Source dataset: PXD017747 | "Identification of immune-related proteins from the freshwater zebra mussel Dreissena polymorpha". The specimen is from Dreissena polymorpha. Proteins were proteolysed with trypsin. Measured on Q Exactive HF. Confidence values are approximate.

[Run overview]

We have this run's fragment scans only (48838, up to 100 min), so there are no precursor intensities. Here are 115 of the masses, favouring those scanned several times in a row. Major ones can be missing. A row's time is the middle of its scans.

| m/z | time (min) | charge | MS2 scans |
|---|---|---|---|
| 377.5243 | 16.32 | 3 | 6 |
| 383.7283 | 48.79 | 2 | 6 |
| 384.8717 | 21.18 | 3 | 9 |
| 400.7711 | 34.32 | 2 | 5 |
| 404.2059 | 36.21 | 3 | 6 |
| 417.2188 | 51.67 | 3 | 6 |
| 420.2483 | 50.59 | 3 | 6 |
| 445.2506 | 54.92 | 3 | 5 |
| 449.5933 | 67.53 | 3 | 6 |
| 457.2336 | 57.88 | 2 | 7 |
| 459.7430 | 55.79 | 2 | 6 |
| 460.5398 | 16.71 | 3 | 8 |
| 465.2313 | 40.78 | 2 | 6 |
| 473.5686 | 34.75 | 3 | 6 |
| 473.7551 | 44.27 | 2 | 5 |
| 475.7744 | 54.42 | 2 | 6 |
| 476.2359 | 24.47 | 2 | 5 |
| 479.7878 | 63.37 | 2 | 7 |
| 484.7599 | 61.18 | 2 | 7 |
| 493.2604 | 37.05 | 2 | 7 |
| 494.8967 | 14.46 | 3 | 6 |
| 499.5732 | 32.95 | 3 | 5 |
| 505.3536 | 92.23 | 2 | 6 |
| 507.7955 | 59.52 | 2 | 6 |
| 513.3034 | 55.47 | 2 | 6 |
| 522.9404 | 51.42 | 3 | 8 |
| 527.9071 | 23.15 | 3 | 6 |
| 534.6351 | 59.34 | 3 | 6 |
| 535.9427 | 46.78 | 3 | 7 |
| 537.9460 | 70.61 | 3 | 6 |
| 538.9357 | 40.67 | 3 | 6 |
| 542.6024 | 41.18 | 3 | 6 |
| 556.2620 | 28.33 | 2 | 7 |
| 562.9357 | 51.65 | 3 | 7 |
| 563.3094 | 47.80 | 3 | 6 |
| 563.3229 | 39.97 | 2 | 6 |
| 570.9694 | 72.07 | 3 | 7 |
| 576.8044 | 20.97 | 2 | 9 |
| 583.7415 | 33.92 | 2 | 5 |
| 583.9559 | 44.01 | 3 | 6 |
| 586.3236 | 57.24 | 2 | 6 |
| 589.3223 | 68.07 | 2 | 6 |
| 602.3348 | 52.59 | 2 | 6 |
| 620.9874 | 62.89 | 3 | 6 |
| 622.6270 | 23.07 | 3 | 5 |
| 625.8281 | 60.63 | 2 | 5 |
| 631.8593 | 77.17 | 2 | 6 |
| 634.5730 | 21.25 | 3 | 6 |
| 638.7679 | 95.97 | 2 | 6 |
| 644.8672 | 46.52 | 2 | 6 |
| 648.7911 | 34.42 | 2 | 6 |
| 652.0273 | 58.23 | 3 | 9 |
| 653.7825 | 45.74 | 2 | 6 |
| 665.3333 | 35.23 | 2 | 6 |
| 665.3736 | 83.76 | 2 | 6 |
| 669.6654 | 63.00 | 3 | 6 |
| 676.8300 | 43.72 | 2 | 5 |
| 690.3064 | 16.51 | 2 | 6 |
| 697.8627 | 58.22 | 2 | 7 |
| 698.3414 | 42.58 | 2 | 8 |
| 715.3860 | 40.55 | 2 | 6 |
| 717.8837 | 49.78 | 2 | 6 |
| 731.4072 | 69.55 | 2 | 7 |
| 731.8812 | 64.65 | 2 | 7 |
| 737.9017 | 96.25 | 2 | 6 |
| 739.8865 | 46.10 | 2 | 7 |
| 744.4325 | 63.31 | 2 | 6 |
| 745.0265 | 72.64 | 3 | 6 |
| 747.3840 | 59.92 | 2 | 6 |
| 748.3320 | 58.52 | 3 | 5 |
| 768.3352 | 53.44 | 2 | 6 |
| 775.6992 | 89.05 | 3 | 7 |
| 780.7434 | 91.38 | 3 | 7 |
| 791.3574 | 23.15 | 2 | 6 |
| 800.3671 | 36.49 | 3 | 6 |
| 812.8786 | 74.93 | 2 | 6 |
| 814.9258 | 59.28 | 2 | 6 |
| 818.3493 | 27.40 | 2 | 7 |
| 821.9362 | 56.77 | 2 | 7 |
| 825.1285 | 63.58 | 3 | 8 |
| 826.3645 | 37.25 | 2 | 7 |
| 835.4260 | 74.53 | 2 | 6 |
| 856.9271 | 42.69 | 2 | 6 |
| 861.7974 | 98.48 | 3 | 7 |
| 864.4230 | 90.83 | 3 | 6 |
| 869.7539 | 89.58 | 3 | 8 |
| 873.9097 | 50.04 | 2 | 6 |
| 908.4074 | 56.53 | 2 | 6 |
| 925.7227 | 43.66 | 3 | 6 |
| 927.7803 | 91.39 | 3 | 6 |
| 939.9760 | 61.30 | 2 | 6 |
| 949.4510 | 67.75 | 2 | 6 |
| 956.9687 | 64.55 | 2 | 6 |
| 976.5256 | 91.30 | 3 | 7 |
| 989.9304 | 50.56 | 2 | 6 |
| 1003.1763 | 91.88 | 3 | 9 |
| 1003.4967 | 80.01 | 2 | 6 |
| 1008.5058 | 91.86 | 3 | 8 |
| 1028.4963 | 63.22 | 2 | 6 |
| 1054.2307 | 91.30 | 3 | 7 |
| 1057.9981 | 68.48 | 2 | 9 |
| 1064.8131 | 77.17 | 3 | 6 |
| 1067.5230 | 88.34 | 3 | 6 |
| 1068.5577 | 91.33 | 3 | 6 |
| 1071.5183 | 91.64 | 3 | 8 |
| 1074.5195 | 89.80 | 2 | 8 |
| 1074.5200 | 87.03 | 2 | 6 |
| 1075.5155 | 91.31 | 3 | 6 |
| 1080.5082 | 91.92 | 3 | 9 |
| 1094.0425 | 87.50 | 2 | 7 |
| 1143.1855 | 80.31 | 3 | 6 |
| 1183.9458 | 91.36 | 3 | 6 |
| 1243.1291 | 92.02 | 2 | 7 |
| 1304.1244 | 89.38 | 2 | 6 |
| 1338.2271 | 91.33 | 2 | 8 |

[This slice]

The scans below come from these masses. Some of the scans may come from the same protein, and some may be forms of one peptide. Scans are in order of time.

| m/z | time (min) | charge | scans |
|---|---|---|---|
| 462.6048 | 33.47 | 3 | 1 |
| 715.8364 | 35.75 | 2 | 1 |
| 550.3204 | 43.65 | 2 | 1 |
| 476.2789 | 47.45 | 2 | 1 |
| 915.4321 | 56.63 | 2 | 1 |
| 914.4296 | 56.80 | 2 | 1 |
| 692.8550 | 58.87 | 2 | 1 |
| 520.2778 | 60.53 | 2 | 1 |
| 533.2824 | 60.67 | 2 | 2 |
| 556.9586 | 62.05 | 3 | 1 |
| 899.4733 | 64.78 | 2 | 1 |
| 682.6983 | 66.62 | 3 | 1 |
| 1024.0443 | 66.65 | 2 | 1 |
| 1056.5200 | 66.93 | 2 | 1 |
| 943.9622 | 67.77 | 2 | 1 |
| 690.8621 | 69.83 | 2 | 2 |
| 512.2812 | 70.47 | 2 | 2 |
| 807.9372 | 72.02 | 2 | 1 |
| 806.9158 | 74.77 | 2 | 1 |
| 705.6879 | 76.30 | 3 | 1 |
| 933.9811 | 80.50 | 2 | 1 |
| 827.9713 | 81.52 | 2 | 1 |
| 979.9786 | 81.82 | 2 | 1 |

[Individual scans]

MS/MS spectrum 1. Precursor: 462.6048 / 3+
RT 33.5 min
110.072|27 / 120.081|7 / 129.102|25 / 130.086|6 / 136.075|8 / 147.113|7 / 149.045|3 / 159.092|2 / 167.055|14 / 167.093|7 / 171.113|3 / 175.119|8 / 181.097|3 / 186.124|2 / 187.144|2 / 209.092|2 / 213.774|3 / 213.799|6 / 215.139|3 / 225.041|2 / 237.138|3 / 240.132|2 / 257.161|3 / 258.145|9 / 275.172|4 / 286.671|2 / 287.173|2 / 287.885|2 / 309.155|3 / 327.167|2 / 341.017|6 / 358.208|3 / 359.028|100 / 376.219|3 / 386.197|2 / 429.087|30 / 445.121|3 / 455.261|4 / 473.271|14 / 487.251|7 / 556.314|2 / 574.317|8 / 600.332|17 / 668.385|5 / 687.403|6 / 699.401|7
Ions assigned:
147.11 y1
275.17 y2
376.22 y3
473.27 y4
237.14 y4(2+)
574.32 y5
687.40 y6
287.17 b3
358.21 b4
487.25 b5
600.33 b6
699.40 b7
556.31 b11(2+)
129.10 y1-H2O
130.09 y1-NH3
257.16 y2-H2O
258.15 y2-NH3
455.26 y4-H2O
309.16 internal PTQ-H2O
327.17 internal PTQ
Candidate sequences:
1. TGKAEIVLTPTQK (0.99)

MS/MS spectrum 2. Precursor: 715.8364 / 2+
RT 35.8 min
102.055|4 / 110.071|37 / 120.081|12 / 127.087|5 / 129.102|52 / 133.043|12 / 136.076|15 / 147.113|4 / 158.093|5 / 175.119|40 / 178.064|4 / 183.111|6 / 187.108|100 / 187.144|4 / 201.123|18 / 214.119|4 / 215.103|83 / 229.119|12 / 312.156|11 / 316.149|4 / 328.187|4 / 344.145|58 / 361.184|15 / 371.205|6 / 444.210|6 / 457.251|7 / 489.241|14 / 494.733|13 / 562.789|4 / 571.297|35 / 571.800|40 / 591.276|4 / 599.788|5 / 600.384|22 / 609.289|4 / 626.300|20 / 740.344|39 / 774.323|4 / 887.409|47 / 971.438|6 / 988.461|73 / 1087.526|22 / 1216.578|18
Ions assigned:
175.12 y1
361.18 y3
489.24 y4
626.30 y5
740.34 y6
887.41 y7
444.21 y7(2+)
988.46 y8
494.73 y8(2+)
1087.53 y9
1216.58 y10
215.10 b2
344.15 b3
158.09 y1-NH3
971.44 y8-NH3
599.79 y10-H2O(2+)
187.11 a2
316.15 a3
183.11 internal VT-H2O
201.12 internal VT
229.12 internal VE
328.19 internal VEV
102.06 E immonium
110.07 H immonium
120.08 F immonium
Candidate sequences:
1. DVEVTFNHQGER (0.99)

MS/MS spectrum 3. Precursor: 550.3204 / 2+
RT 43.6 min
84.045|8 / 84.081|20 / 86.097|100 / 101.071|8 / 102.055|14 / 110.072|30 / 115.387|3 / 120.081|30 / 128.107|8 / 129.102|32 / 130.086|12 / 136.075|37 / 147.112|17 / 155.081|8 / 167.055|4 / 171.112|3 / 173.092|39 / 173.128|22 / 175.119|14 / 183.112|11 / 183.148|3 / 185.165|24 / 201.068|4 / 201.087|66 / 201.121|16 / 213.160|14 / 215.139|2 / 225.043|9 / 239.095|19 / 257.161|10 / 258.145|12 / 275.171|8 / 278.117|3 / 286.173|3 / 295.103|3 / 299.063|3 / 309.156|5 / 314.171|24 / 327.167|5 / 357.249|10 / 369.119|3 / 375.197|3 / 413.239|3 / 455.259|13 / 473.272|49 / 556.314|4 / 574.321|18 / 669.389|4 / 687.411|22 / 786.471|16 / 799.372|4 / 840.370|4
Compared with scan 1, this peptide measures about 286.17 Da lighter. The peaks in common include scan 1's y1, y2, y4, y5 and y6. Shifted by that mass: scan 1's b5 to 201.09 (b2 here), b6 to 314.17 (b3 here), b7 to 413.24 (b4 here).
Ions assigned:
147.11 y1
275.17 y2
473.27 y4
574.32 y5
687.41 y6
786.47 y7
201.09 b2
314.17 b3
413.24 b4
129.10 y1-H2O
130.09 y1-NH3
257.16 y2-H2O
258.15 y2-NH3
455.26 y4-H2O
556.31 y5-H2O
669.39 y6-H2O
173.09 a2
286.17 a3
185.17 internal IV-CO
213.16 internal IV
215.14 internal LT
309.16 internal PTQ-H2O
327.17 internal PTQ
84.05 E-H2O immonium
84.08 K-NH3 immonium
86.10 L/I immonium
101.07 Q immonium
102.06 E immonium
Candidate sequences:
1. AEIVLTPTQK (0.99)

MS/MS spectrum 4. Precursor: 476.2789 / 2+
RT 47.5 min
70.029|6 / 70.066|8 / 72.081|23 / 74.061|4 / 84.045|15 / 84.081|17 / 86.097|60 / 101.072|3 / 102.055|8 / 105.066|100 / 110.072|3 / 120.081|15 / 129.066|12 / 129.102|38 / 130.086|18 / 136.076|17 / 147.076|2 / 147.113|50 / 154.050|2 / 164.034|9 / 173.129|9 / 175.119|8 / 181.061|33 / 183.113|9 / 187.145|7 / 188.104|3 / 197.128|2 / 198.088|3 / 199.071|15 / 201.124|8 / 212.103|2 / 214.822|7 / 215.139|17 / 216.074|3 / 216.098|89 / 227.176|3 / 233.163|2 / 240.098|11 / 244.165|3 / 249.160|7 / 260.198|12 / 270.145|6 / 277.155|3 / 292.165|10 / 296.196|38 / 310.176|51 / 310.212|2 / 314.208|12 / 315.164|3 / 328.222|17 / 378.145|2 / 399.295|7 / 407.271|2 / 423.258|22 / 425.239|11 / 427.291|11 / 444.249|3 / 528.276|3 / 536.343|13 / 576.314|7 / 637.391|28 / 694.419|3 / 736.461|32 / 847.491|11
Ions assigned:
147.11 y1
310.18 y2
423.26 y3
536.34 y4
637.39 y5
736.46 y6
216.10 b2
315.16 b3
129.10 y1-H2O
130.09 y1-NH3
292.17 y2-H2O
847.49 y7-NH3
198.09 b2-H2O
199.07 b2-NH3
188.10 a2
173.13 internal VT-CO
183.11 internal VT-H2O
187.15 internal TL-CO
197.13 internal TL-H2O
201.12 internal VT
215.14 internal TL
227.18 internal LL
249.16 internal LY-CO
277.16 internal LY
296.20 internal VTL-H2O
310.21 internal TLL-H2O
314.21 internal VTL
328.22 internal TLL
427.29 internal VTLL
72.08 V immonium
74.06 T immonium
84.05 Q-NH3 immonium
84.08 K-NH3 immonium
86.10 L/I immonium
101.07 Q immonium
136.08 Y immonium
Candidate sequences:
1. SQVTLLYK (0.99)

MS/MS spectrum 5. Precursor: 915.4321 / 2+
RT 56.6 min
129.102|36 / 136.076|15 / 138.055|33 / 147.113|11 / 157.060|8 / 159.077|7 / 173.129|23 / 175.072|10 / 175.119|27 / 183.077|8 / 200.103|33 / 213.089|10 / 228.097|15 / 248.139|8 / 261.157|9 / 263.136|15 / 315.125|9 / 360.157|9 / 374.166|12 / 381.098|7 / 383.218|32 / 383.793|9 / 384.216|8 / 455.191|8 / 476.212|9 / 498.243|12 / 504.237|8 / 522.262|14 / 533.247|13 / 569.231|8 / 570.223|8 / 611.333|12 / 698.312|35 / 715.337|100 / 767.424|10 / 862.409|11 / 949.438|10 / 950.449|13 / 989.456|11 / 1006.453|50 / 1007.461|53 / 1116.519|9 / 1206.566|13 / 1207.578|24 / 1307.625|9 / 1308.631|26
Ions assigned:
147.11 y1
261.16 y2
504.24 y4
715.34 y6
862.41 y7
949.44 y8
1006.45 y9
1206.57 y11
1307.63 y12
175.07 b2
374.17 b4
129.10 y1-H2O
698.31 y6-NH3
157.06 b2-H2O
228.10 b3-H2O
455.19 internal PNNE
569.23 internal PNNEN
950.45 y8 iso1
1007.46 y9 iso1
1207.58 y11 iso1
1308.63 y12 iso1
Candidate sequences:
1. SSAQFTSIGSFPNNENK picked at isotope +2 (0.99)

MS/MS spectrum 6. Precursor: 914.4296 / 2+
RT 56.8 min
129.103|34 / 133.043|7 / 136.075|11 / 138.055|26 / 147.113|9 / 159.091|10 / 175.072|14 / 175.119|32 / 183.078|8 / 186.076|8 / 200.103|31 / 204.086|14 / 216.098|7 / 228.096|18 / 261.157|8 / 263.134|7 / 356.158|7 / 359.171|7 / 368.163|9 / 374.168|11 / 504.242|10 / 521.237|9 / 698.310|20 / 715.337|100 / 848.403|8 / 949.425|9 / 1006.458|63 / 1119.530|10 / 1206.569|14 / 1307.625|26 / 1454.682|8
Ions assigned:
147.11 y1
261.16 y2
504.24 y4
715.34 y6
1006.46 y9
1206.57 y11
1307.63 y12
1454.68 y13
175.07 b2
374.17 b4
521.24 b5
129.10 y1-H2O
698.31 y6-NH3
228.10 b3-H2O
356.16 b4-H2O
200.10 internal AQ
359.17 internal FPN
Candidate sequences:
1. SSAQFTSIGSFPNNENK (0.99)

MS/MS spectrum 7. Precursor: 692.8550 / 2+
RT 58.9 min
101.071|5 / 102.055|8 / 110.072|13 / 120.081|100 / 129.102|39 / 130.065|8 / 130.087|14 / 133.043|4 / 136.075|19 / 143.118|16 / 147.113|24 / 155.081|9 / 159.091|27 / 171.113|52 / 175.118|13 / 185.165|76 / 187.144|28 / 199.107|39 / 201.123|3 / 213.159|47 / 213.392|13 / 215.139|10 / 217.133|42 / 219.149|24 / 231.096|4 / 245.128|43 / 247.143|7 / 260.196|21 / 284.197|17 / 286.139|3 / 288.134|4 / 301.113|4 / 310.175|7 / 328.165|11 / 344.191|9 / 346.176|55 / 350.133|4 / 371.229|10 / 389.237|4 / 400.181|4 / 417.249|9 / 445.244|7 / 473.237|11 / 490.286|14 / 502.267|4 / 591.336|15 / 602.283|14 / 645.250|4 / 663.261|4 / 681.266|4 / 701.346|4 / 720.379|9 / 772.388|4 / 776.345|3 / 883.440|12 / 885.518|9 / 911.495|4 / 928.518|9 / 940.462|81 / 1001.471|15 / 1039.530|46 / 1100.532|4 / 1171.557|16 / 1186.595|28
Ions assigned:
147.11 y1
260.20 y2
389.24 y3
490.29 y4
591.34 y5
720.38 y6
883.44 y7
940.46 y8
1039.53 y9
1186.60 y10
199.11 b2
346.18 b3
445.24 b4
502.27 b5
129.10 y1-H2O
130.09 y1-NH3
371.23 y3-H2O
328.17 b3-H2O
171.11 a2
417.25 a4
217.13 internal PF-CO
219.15 internal FV-CO
231.10 internal ET
245.13 internal PF
247.14 internal FV
350.13 internal GYE
102.06 E immonium
120.08 F immonium
136.08 Y immonium
Candidate sequences:
1. TPFVGYETTELK (0.99)
Probably mixed in: LVAVDNAVEYYK/2 at m/z 692.36, with b2 213.16, b3 284.20, y2 310.18, y3 473.24, y4 602.28, y5 701.35, y6 772.39, y9 1100.53, y10 1171.56

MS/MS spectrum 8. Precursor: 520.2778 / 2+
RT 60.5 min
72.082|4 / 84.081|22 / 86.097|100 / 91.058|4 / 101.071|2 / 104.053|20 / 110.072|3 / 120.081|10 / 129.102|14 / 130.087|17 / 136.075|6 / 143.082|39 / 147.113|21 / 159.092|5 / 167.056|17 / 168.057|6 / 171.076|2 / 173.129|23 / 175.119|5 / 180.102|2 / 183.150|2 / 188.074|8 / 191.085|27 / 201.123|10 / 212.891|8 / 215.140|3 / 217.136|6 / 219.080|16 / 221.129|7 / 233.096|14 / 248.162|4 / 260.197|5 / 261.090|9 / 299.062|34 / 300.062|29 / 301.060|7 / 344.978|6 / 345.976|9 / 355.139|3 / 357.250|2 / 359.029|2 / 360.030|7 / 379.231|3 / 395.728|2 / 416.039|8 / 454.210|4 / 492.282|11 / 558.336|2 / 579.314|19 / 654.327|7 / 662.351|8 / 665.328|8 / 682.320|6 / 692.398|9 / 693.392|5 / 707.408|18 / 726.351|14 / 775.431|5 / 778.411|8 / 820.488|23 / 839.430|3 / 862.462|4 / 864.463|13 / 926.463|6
Ions assigned:
147.11 y1
248.16 y2
492.28 y4
579.31 y5
726.35 y6
839.43 y7
926.46 y8
201.12 b2
129.10 y1-H2O
130.09 y1-NH3
662.35 y6-CH4SO
775.43 y7-CH4SO
862.46 y8-CH4SO
173.13 a2
84.08 K-NH3 immonium
86.10 L/I immonium
104.05 M immonium
120.08 F immonium
Candidate sequences:
1. LSIM(ox)SPFTK (0.99)

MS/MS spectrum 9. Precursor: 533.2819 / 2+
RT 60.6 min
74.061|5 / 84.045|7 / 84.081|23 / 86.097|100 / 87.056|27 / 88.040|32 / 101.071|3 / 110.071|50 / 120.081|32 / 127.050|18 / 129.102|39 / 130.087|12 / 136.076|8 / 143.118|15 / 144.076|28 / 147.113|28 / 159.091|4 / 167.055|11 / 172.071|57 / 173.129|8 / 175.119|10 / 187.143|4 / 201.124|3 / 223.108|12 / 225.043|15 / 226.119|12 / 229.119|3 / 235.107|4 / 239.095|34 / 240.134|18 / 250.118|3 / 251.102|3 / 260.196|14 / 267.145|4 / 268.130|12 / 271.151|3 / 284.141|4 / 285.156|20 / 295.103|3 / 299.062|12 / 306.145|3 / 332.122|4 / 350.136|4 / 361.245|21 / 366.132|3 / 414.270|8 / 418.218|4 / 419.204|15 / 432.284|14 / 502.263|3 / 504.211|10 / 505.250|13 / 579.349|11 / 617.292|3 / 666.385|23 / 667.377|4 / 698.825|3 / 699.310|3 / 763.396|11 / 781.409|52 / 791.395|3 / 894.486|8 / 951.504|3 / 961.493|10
Ions assigned:
147.11 y1
260.20 y2
361.25 y3
432.28 y4
579.35 y5
666.39 y6
781.41 y7
894.49 y8
951.50 y9
172.07 b2
285.16 b3
129.10 y1-H2O
130.09 y1-NH3
414.27 y4-H2O
763.40 y7-H2O
267.15 b3-H2O
268.13 b3-NH3
87.06 a1
144.08 a2
201.12 internal LD-CO
229.12 internal LD
235.11 internal SF
306.15 internal SFA
332.12 internal DSF-H2O
350.14 internal DSF
74.06 T immonium
84.08 K-NH3 immonium
86.10 L/I immonium
88.04 D immonium
120.08 F immonium
Candidate sequences:
1. NGLDSFATLK (0.99)

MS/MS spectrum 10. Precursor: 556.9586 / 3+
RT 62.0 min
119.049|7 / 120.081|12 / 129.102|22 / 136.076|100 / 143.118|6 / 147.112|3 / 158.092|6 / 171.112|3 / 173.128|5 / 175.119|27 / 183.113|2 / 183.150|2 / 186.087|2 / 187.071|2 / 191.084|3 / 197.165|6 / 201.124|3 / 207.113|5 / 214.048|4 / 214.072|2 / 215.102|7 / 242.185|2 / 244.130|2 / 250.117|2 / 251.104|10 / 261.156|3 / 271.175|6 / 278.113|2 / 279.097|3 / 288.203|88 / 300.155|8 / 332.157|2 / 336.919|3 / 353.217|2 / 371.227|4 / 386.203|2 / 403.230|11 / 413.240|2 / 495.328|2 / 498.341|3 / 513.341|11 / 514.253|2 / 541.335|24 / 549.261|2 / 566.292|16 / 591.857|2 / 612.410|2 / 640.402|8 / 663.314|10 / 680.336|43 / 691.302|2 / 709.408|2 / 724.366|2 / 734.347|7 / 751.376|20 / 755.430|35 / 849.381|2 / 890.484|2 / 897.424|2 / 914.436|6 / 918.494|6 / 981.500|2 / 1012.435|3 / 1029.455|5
Ions assigned:
175.12 y1
288.20 y2
403.23 y3
566.29 y4
680.34 y5
751.38 y6
914.44 y7
1029.46 y8
242.19 b2
371.23 b3
541.34 b5
640.40 b6
755.43 b7
918.49 b8
158.09 y1-NH3
386.20 y3-NH3
549.26 y4-NH3
663.31 y5-NH3
332.16 y5-NH3(2+)
734.35 y6-NH3
1012.44 y8-NH3
353.22 b3-H2O
513.34 a5
612.41 a6
143.12 internal GI-CO
171.11 internal GI
186.09 internal AN
187.07 internal EG
215.10 internal VD
250.12 internal NY-CO
251.10 internal DY-CO
278.11 internal NY
279.10 internal DY
300.16 internal IEG
413.24 internal IEGI
136.08 Y immonium
Candidate sequences:
1. KIEGIVDYANYDLR (0.99)

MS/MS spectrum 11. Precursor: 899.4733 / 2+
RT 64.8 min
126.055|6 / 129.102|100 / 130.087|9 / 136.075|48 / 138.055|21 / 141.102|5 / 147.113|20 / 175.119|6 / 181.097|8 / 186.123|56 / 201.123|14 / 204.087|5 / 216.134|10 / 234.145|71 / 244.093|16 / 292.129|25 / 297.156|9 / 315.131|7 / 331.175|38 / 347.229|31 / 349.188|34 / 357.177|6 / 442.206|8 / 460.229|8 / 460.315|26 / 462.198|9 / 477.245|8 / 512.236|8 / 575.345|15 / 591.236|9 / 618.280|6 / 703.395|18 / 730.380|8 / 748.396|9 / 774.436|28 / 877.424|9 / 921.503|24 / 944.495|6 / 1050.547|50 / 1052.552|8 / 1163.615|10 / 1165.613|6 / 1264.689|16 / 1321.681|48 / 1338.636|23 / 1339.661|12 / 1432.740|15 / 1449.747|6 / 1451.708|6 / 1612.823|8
Ions assigned:
147.11 y1
234.15 y2
347.23 y3
460.32 y4
575.35 y5
703.40 y6
774.44 y7
921.50 y8
1050.55 y9
1163.62 y10
1264.69 y11
1321.68 y12
1449.75 y13
1612.82 y14
186.12 b2
349.19 b3
477.25 b4
748.40 b7
1338.64 b12
1451.71 b13
129.10 y1-H2O
130.09 y1-NH3
216.13 y2-H2O
1432.74 y13-NH3
331.18 b3-H2O
618.28 b6-NH3
730.38 b7-H2O
201.12 internal IS
244.09 internal QD
292.13 internal YQ
315.13 internal AQD
357.18 internal QDI
462.20 internal FAQD
136.08 Y immonium
Candidate sequences:
1. GKYQGTIEFAQDIISK (0.99)

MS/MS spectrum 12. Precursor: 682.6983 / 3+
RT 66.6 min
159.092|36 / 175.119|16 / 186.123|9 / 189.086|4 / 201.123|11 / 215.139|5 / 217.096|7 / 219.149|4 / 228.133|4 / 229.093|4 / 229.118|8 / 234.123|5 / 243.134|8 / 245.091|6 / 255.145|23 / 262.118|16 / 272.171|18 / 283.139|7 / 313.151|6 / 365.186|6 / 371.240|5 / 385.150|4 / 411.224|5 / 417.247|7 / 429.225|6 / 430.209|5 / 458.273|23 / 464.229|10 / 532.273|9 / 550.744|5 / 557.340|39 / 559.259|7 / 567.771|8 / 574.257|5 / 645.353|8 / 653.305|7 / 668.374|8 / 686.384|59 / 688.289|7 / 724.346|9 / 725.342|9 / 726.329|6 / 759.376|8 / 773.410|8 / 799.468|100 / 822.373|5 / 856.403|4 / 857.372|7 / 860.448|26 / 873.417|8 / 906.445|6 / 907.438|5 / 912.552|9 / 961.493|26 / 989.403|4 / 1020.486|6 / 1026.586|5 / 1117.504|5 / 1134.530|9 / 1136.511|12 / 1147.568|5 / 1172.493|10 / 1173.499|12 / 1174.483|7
Ions assigned:
175.12 y1
272.17 y2
371.24 y3
186.12 y3(2+)
458.27 y4
557.34 y5
686.38 y6
799.47 y7
912.55 y8
1026.59 y9
262.12 b2
759.38 b7
906.45 b8
1020.49 b9
1134.53 b10
567.77 b10(2+)
255.15 y2-NH3
668.37 y6-H2O
245.09 b2-NH3
429.23 b4-H2O
430.21 b4-NH3
1117.50 b10-NH3
559.26 b10-NH3(2+)
234.12 a2
201.12 internal EV-CO
215.14 internal IE-CO
228.13 internal NI
229.09 internal NN
229.12 internal EV
243.13 internal IE
313.15 internal PTN
574.26 internal PTNFN
Candidate sequences:
1. FNGKPTNFNNIIEVSVPR (0.99)

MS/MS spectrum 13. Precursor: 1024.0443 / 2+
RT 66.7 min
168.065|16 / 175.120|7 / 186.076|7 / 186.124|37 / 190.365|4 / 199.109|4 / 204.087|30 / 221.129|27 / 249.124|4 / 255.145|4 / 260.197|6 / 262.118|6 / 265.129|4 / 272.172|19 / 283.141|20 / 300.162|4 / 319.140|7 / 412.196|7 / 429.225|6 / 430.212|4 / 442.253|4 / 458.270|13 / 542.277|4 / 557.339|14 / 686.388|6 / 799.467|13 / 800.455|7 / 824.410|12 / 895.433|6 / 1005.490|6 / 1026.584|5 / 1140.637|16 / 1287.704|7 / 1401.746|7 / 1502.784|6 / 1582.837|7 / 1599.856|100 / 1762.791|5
Ions assigned:
175.12 y1
272.17 y2
458.27 y4
557.34 y5
686.39 y6
799.47 y7
1026.58 y9
1140.64 y10
1287.70 y11
1401.75 y12
1502.78 y13
1599.86 y14
262.12 b2
319.14 b3
255.15 y2-NH3
1582.84 y14-NH3
429.23 b4-H2O
430.21 b4-NH3
186.12 internal GK
199.11 internal PT
Candidate sequences:
1. FNGKPTNFNNIIEVSVPR picked at isotope +1 (0.99)

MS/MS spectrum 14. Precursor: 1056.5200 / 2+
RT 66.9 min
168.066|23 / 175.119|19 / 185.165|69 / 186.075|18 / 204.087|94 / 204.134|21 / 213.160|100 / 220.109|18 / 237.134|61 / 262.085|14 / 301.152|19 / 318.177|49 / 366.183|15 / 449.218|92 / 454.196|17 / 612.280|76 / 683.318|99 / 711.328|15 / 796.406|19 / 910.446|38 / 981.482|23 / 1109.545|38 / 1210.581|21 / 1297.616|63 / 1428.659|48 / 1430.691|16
Ions assigned:
204.13 y2
318.18 y3
449.22 y4
612.28 y5
683.32 y6
796.41 y7
910.45 y8
981.48 y9
1109.55 y10
1210.58 y11
1297.62 y12
1428.66 y13
213.16 b2
301.15 y3-NH3
185.17 a2
Candidate sequences:
1. LVLGNGEMSTQANIAYMNGK picked at isotope +1 (0.95)

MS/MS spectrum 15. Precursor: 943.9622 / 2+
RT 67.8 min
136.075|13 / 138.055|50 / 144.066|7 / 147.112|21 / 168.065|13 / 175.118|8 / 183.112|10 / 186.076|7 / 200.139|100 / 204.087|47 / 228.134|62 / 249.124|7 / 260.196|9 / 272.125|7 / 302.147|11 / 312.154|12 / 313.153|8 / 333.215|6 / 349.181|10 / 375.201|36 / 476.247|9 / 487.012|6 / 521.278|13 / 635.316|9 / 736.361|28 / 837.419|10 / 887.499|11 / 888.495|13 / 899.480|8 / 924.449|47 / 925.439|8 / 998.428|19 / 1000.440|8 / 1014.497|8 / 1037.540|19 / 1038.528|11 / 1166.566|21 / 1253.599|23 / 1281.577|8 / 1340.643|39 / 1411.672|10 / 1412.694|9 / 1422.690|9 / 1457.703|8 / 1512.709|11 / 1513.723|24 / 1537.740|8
Ions assigned:
147.11 y1
333.22 y3
521.28 y5
635.32 y6
736.36 y7
837.42 y8
924.45 y9
1037.54 y10
1166.57 y11
1253.60 y12
1340.64 y13
1411.67 y14
1512.71 y15
228.13 b2
375.20 b3
476.25 b4
200.14 a2
249.12 internal FT
Candidate sequences:
1. NIFTASSELSTTNGMSVK (0.99)

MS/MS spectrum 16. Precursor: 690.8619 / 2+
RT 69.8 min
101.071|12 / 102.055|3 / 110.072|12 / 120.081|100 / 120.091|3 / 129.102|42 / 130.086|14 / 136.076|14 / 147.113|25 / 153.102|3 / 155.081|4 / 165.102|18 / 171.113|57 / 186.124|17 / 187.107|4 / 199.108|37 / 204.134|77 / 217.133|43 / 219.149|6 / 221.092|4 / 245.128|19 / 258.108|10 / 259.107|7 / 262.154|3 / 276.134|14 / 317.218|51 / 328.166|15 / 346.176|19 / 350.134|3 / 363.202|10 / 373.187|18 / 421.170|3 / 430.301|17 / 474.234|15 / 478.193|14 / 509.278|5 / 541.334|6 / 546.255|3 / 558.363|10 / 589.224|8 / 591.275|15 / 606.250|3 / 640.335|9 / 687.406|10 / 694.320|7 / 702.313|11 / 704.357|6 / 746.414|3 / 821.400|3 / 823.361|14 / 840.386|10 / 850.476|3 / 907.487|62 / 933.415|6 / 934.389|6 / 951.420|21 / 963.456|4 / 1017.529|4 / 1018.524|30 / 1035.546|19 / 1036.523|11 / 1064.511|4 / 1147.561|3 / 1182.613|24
Ions assigned:
147.11 y1
204.13 y2
317.22 y3
430.30 y4
558.36 y5
687.41 y6
907.49 y8
1035.55 y9
1182.61 y10
640.34 y11(2+)
199.11 b2
346.18 b3
474.23 b4
694.32 b6
823.36 b7
951.42 b8
1064.51 b9
129.10 y1-H2O
130.09 y1-NH3
186.12 y2-H2O
187.11 y2-NH3
541.33 y5-NH3
1017.53 y9-H2O
1018.52 y9-NH3
328.17 b3-H2O
933.42 b8-H2O
934.39 b8-NH3
171.11 a2
217.13 internal PF-CO
221.09 internal GY
245.13 internal PF
258.11 internal EQ
276.13 internal FQ
350.13 internal GYE
373.19 internal PFQ
421.17 internal YEQ
478.19 internal QGYE
101.07 Q immonium
102.06 E immonium
120.08 F immonium
136.08 Y immonium
Candidate sequences:
1. TPFQGYEQILGK (0.99)

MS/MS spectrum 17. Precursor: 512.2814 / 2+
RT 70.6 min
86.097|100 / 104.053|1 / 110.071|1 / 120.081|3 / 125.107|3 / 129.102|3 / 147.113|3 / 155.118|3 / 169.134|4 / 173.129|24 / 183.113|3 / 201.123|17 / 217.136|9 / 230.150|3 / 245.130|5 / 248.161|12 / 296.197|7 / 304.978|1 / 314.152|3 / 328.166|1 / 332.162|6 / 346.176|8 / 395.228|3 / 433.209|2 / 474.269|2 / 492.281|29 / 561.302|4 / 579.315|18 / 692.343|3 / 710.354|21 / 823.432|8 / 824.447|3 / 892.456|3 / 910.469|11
Against scan 8, the neutral mass is about 15.99 Da lighter. Shared peaks include that scan's b2, y1, y2, y4 and y5. Shifted by that mass: scan 8's y6 to 710.35, y7 to 823.43, y8 to 910.47.
Ions assigned:
147.11 y1
248.16 y2
395.23 y3
492.28 y4
579.32 y5
710.35 y6
823.43 y7
910.47 y8
201.12 b2
129.10 y1-H2O
230.15 y2-H2O
474.27 y4-H2O
561.30 y5-H2O
692.34 y6-H2O
892.46 y8-H2O
183.11 b2-H2O
296.20 b3-H2O
173.13 a2
217.14 internal IM-CO
245.13 internal IM
314.15 internal SIM-H2O
328.17 internal PFT-H2O
332.16 internal SIM
346.18 internal PFT
433.21 internal SPFT
86.10 L/I immonium
104.05 M immonium
120.08 F immonium
Candidate sequences:
1. LSIMSPFTK (0.99)

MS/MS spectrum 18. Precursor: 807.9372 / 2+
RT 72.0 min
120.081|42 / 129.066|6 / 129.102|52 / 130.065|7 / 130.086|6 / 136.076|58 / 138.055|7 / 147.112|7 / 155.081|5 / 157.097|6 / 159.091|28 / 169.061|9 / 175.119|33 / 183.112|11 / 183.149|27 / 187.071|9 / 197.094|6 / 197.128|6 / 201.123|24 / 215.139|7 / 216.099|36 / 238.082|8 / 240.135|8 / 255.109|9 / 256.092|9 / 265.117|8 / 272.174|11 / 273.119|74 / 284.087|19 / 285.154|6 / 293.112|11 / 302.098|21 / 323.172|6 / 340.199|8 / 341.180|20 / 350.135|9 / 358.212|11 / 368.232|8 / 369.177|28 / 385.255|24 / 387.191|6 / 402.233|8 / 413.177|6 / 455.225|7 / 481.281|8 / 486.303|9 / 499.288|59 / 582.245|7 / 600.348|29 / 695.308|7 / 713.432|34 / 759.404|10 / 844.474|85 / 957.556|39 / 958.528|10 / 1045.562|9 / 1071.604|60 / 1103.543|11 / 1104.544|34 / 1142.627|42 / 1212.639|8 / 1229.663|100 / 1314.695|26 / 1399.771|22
Ions assigned:
175.12 y1
385.26 y3
486.30 y4
600.35 y5
713.43 y6
844.47 y7
957.56 y8
1071.60 y9
1142.63 y10
1229.66 y11
1399.77 y13
216.10 b2
273.12 b3
368.23 y3-NH3
1212.64 y11-NH3
255.11 b3-H2O
256.09 b3-NH3
369.18 b4-NH3
455.23 b5-H2O
183.11 internal LS-H2O
201.12 internal LS
285.15 internal NGL
Candidate sequences:
1. TNGLSANIMINTPLR (0.99)

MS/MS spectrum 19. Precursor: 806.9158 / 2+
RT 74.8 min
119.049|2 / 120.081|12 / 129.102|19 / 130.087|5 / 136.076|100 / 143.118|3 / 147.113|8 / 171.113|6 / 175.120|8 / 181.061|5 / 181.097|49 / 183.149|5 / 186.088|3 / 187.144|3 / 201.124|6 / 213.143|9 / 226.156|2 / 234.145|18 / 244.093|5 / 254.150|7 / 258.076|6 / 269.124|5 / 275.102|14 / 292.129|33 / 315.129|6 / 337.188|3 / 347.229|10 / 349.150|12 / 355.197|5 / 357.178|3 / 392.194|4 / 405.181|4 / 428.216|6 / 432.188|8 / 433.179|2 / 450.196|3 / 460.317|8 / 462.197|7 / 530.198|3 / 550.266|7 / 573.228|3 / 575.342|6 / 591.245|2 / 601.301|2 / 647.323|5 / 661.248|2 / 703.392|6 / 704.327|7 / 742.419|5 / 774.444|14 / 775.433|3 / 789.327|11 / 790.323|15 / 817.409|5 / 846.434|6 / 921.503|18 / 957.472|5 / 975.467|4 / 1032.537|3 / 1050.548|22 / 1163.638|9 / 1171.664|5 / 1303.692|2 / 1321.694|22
Relative to scan 11, the neutral mass is about 185.12 Da lighter. Shared peaks include that scan's y4, y5, y6, y7, y8, y9, y10 and y12. Shifted by that mass: that scan's b4 to 292.13 (b2 here).
Ions assigned:
147.11 y1
234.15 y2
347.23 y3
460.32 y4
575.34 y5
703.39 y6
774.44 y7
921.50 y8
1050.55 y9
1163.64 y10
1321.69 y12
292.13 b2
349.15 b3
450.20 b4
129.10 y1-H2O
130.09 y1-NH3
1032.54 y9-H2O
1303.69 y12-H2O
275.10 b2-NH3
432.19 b4-H2O
433.18 b4-NH3
186.09 internal QG
201.12 internal IS
244.09 internal QD
315.13 internal AQD
357.18 internal QDI
428.22 internal AQDI
462.20 internal FAQD
120.08 F immonium
136.08 Y immonium
Candidate sequences:
1. YQGTIEFAQDIISK (0.99)

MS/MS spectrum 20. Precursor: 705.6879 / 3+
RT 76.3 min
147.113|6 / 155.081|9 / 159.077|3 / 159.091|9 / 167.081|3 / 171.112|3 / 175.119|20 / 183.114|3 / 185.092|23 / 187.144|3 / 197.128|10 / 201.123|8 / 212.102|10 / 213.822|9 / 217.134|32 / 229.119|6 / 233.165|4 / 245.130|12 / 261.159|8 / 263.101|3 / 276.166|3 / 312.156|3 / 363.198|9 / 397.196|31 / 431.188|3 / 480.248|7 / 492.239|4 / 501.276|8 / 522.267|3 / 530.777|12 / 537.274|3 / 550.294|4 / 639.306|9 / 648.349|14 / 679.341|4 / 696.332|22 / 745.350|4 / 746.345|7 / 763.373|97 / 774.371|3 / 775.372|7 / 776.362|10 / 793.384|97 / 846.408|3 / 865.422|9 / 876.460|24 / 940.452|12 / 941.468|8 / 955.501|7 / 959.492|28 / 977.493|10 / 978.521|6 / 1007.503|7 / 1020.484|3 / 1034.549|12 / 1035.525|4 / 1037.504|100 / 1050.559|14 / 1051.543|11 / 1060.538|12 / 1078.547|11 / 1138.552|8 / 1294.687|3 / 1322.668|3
Ions assigned:
175.12 y1
276.17 y2
363.20 y3
492.24 y4
639.31 y5
696.33 y6
793.38 y7
397.20 y7(2+)
940.45 y8
1037.50 y9
1138.55 y10
501.28 b5
648.35 b6
763.37 b7
876.46 b8
977.49 b9
1078.55 b10
1322.67 b12
775.37 y7-H2O
776.36 y7-NH3
1020.48 y9-NH3
746.35 b7-NH3
959.49 b9-H2O
480.25 b9-H2O(2+)
1060.54 b10-H2O
530.78 b10-H2O(2+)
1050.56 a10
155.08 internal PG
183.11 internal LS-H2O
201.12 internal LS
217.13 internal PF-CO
229.12 internal DL
245.13 internal PF
263.10 internal FD
Candidate sequences:
1. RLSGSFDLTTPFPGFESTR (0.99)

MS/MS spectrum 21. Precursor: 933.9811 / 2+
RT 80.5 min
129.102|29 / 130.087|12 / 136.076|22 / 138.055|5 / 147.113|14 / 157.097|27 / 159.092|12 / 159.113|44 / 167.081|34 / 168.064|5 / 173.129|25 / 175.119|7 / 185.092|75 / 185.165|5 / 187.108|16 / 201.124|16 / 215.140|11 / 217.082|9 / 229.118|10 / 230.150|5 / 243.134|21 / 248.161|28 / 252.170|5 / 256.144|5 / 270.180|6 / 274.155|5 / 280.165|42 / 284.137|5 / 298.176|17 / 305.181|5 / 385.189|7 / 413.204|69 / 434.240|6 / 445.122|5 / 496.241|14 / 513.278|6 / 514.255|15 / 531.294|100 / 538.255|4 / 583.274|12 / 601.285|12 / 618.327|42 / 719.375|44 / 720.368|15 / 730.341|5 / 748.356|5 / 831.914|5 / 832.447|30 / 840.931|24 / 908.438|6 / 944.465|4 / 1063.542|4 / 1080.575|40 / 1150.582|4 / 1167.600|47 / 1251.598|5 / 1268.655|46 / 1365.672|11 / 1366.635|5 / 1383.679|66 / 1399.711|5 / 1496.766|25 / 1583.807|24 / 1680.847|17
Ions assigned:
147.11 y1
248.16 y2
434.24 y3
531.29 y4
618.33 y5
719.38 y6
1080.58 y9
1167.60 y10
1268.66 y11
1383.68 y12
1496.77 y13
1583.81 y14
1680.85 y15
840.93 y15(2+)
187.11 b2
129.10 y1-H2O
130.09 y1-NH3
230.15 y2-H2O
513.28 y4-H2O
1063.54 y9-NH3
1150.58 y10-NH3
1365.67 y12-H2O
159.11 a2
157.10 internal PS-CO
167.08 internal PS-H2O
173.13 internal SI-CO
185.09 internal PS
201.12 internal SI
215.14 internal TL
217.08 internal DT
229.12 internal ID
280.17 internal PSI-H2O
298.18 internal PSI
385.19 internal PWT
413.20 internal PSID
514.26 internal PSIDT
601.29 internal PSIDTS
159.09 W immonium
Candidate sequences:
1. SVPSIDTSFTLTSPWTK (0.99)

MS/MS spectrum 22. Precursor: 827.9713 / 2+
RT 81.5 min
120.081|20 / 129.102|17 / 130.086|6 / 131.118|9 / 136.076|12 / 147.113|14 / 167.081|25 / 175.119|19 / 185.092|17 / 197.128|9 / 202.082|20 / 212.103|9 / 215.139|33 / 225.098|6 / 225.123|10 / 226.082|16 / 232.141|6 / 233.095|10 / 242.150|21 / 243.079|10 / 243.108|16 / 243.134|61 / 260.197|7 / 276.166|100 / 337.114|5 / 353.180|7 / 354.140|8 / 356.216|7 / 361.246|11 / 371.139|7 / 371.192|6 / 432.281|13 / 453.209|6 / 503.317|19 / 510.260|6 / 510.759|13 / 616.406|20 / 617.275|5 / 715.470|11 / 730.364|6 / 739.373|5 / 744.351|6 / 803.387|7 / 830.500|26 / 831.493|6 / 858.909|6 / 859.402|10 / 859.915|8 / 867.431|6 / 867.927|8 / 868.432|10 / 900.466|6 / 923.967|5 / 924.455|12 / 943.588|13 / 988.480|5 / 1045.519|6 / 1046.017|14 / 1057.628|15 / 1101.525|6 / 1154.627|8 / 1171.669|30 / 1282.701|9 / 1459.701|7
Ions assigned:
147.11 y1
260.20 y2
361.25 y3
432.28 y4
503.32 y5
616.41 y6
715.47 y7
830.50 y8
943.59 y9
1057.63 y10
1171.67 y11
243.13 b2
356.22 b3
129.10 y1-H2O
130.09 y1-NH3
1154.63 y11-NH3
1282.70 y12-NH3
225.12 b2-H2O
215.14 a2
353.18 internal ELQ-H2O
371.19 internal ELQ
Candidate sequences:
1. IELQNNLDVLAATLK (0.99)

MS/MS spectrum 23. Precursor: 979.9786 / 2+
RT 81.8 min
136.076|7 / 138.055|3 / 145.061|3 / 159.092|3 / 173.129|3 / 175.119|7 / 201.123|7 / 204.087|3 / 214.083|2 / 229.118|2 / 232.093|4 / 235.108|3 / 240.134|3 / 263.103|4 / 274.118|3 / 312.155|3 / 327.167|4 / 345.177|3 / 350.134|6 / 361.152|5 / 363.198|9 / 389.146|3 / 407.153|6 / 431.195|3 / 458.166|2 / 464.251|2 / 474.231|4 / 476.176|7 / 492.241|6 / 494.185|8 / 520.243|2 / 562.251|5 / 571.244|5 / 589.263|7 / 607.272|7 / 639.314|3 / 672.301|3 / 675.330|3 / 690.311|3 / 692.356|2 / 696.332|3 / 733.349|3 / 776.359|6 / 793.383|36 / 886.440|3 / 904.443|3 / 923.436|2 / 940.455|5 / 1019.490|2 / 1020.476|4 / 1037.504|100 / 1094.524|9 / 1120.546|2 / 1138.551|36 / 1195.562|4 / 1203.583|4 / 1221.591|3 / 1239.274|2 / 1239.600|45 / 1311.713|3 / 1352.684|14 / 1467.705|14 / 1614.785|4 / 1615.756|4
Against scan 20, the neutral mass is about 156.10 Da lighter. Recurring here: that scan's y1, y3, y5, y6, y7, y8, y9 and y10. Moved by the same mass: scan 20's b5 to 345.18 (b4 here), b6 to 492.24 (b5 here), b7 to 607.27 (b6 here).
Ions assigned:
175.12 y1
363.20 y3
639.31 y5
696.33 y6
793.38 y7
940.46 y8
1037.50 y9
1138.55 y10
1239.60 y11
1352.68 y12
1614.79 y14
923.44 y17(2+)
201.12 b2
345.18 b4
492.24 b5
607.27 b6
1467.71 b14
776.36 y7-NH3
1020.48 y9-NH3
1120.55 y10-H2O
1221.59 y11-H2O
240.13 b3-H2O
327.17 b4-H2O
474.23 b5-H2O
589.26 b6-H2O
904.44 b9-H2O
173.13 a2
464.25 a5
145.06 internal SG
214.08 internal SGS-H2O
229.12 internal DL
232.09 internal SGS
235.11 internal SF
263.10 internal FD
350.13 internal SFD
407.15 internal GSFD
431.20 internal PGFE
Candidate sequences:
1. LSGSFDLTTPFPGFESTR (0.99)

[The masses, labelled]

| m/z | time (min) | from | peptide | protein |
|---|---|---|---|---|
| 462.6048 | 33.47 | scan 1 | TGKAEIVLTPTQK | VWFD domain-containing protein (A0A9D3YFR2) |
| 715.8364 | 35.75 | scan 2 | DVEVTFNHQGER | VWFD domain-containing protein (A0A9D3YFR2) |
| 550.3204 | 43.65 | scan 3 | AEIVLTPTQK | VWFD domain-containing protein (A0A9D3YFR2) |
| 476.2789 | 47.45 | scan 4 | SQVTLLYK | VWFD domain-containing protein (A0A9D3YFR2) |
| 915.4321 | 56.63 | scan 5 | SSAQFTSIGSFPNNENK picked at isotope +2 | VWFD domain-containing protein (A0A9D3YFR2) |
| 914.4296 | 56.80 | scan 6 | SSAQFTSIGSFPNNENK | VWFD domain-containing protein (A0A9D3YFR2) |
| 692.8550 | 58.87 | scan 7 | TPFVGYETTELK | VWFD domain-containing protein (A0A9D3YFR2) |
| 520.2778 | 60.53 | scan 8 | LSIM(ox)SPFTK | VWFD domain-containing protein (A0A9D3YFR2) |
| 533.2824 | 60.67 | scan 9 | NGLDSFATLK | VWFD domain-containing protein (A0A9D3YFR2) |
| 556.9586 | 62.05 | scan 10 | KIEGIVDYANYDLR | VWFD domain-containing protein (A0A9D3YFR2) |
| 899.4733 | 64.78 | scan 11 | GKYQGTIEFAQDIISK | VWFD domain-containing protein (A0A9D3YFR2) |
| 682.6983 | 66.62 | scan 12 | FNGKPTNFNNIIEVSVPR | VWFD domain-containing protein (A0A9D3YFR2) |
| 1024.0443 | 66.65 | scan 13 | FNGKPTNFNNIIEVSVPR picked at isotope +1 | VWFD domain-containing protein (A0A9D3YFR2) |
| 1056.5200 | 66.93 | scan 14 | LVLGNGEMSTQANIAYMNGK picked at isotope +1 | VWFD domain-containing protein (A0A9D3YFR2) |
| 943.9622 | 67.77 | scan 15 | NIFTASSELSTTNGMSVK | VWFD domain-containing protein (A0A9D3YFR2) |
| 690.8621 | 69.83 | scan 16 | TPFQGYEQILGK | VWFD domain-containing protein (A0A9D3YFR2) |
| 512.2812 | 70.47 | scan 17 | LSIMSPFTK | VWFD domain-containing protein (A0A9D3YFR2) |
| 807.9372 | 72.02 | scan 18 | TNGLSANIMINTPLR | VWFD domain-containing protein (A0A9D3YFR2) |
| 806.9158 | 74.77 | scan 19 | YQGTIEFAQDIISK | VWFD domain-containing protein (A0A9D3YFR2) |
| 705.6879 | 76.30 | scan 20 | RLSGSFDLTTPFPGFESTR | VWFD domain-containing protein (A0A9D3YFR2) |
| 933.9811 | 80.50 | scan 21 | SVPSIDTSFTLTSPWTK | VWFD domain-containing protein (A0A9D3YFR2) |
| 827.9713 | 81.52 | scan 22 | IELQNNLDVLAATLK | VWFD domain-containing protein (A0A9D3YFR2) |
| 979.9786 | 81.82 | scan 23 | LSGSFDLTTPFPGFESTR | VWFD domain-containing protein (A0A9D3YFR2) |

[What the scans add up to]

- Scans 1, 2, 3, 4, 5, 6, 7, 8, 9, 10, 11, 12, 13, 14, 15, 16, 17, 18, 19, 20, 21, 22 and 23: 20 peptides of VWFD domain-containing protein (DPMN_085264, A0A9D3YFR2). These scans cover residues 13-25, 136-150, 347-364, 413-427, 928-939, 963-979, 1231-1239, 1359-1366, 1746-1755, 1789-1806, 1914-1925, 1973-1989, 2161-2193, 2251-2270, 2293-2304 and 2475-2490 of its 3303 residues.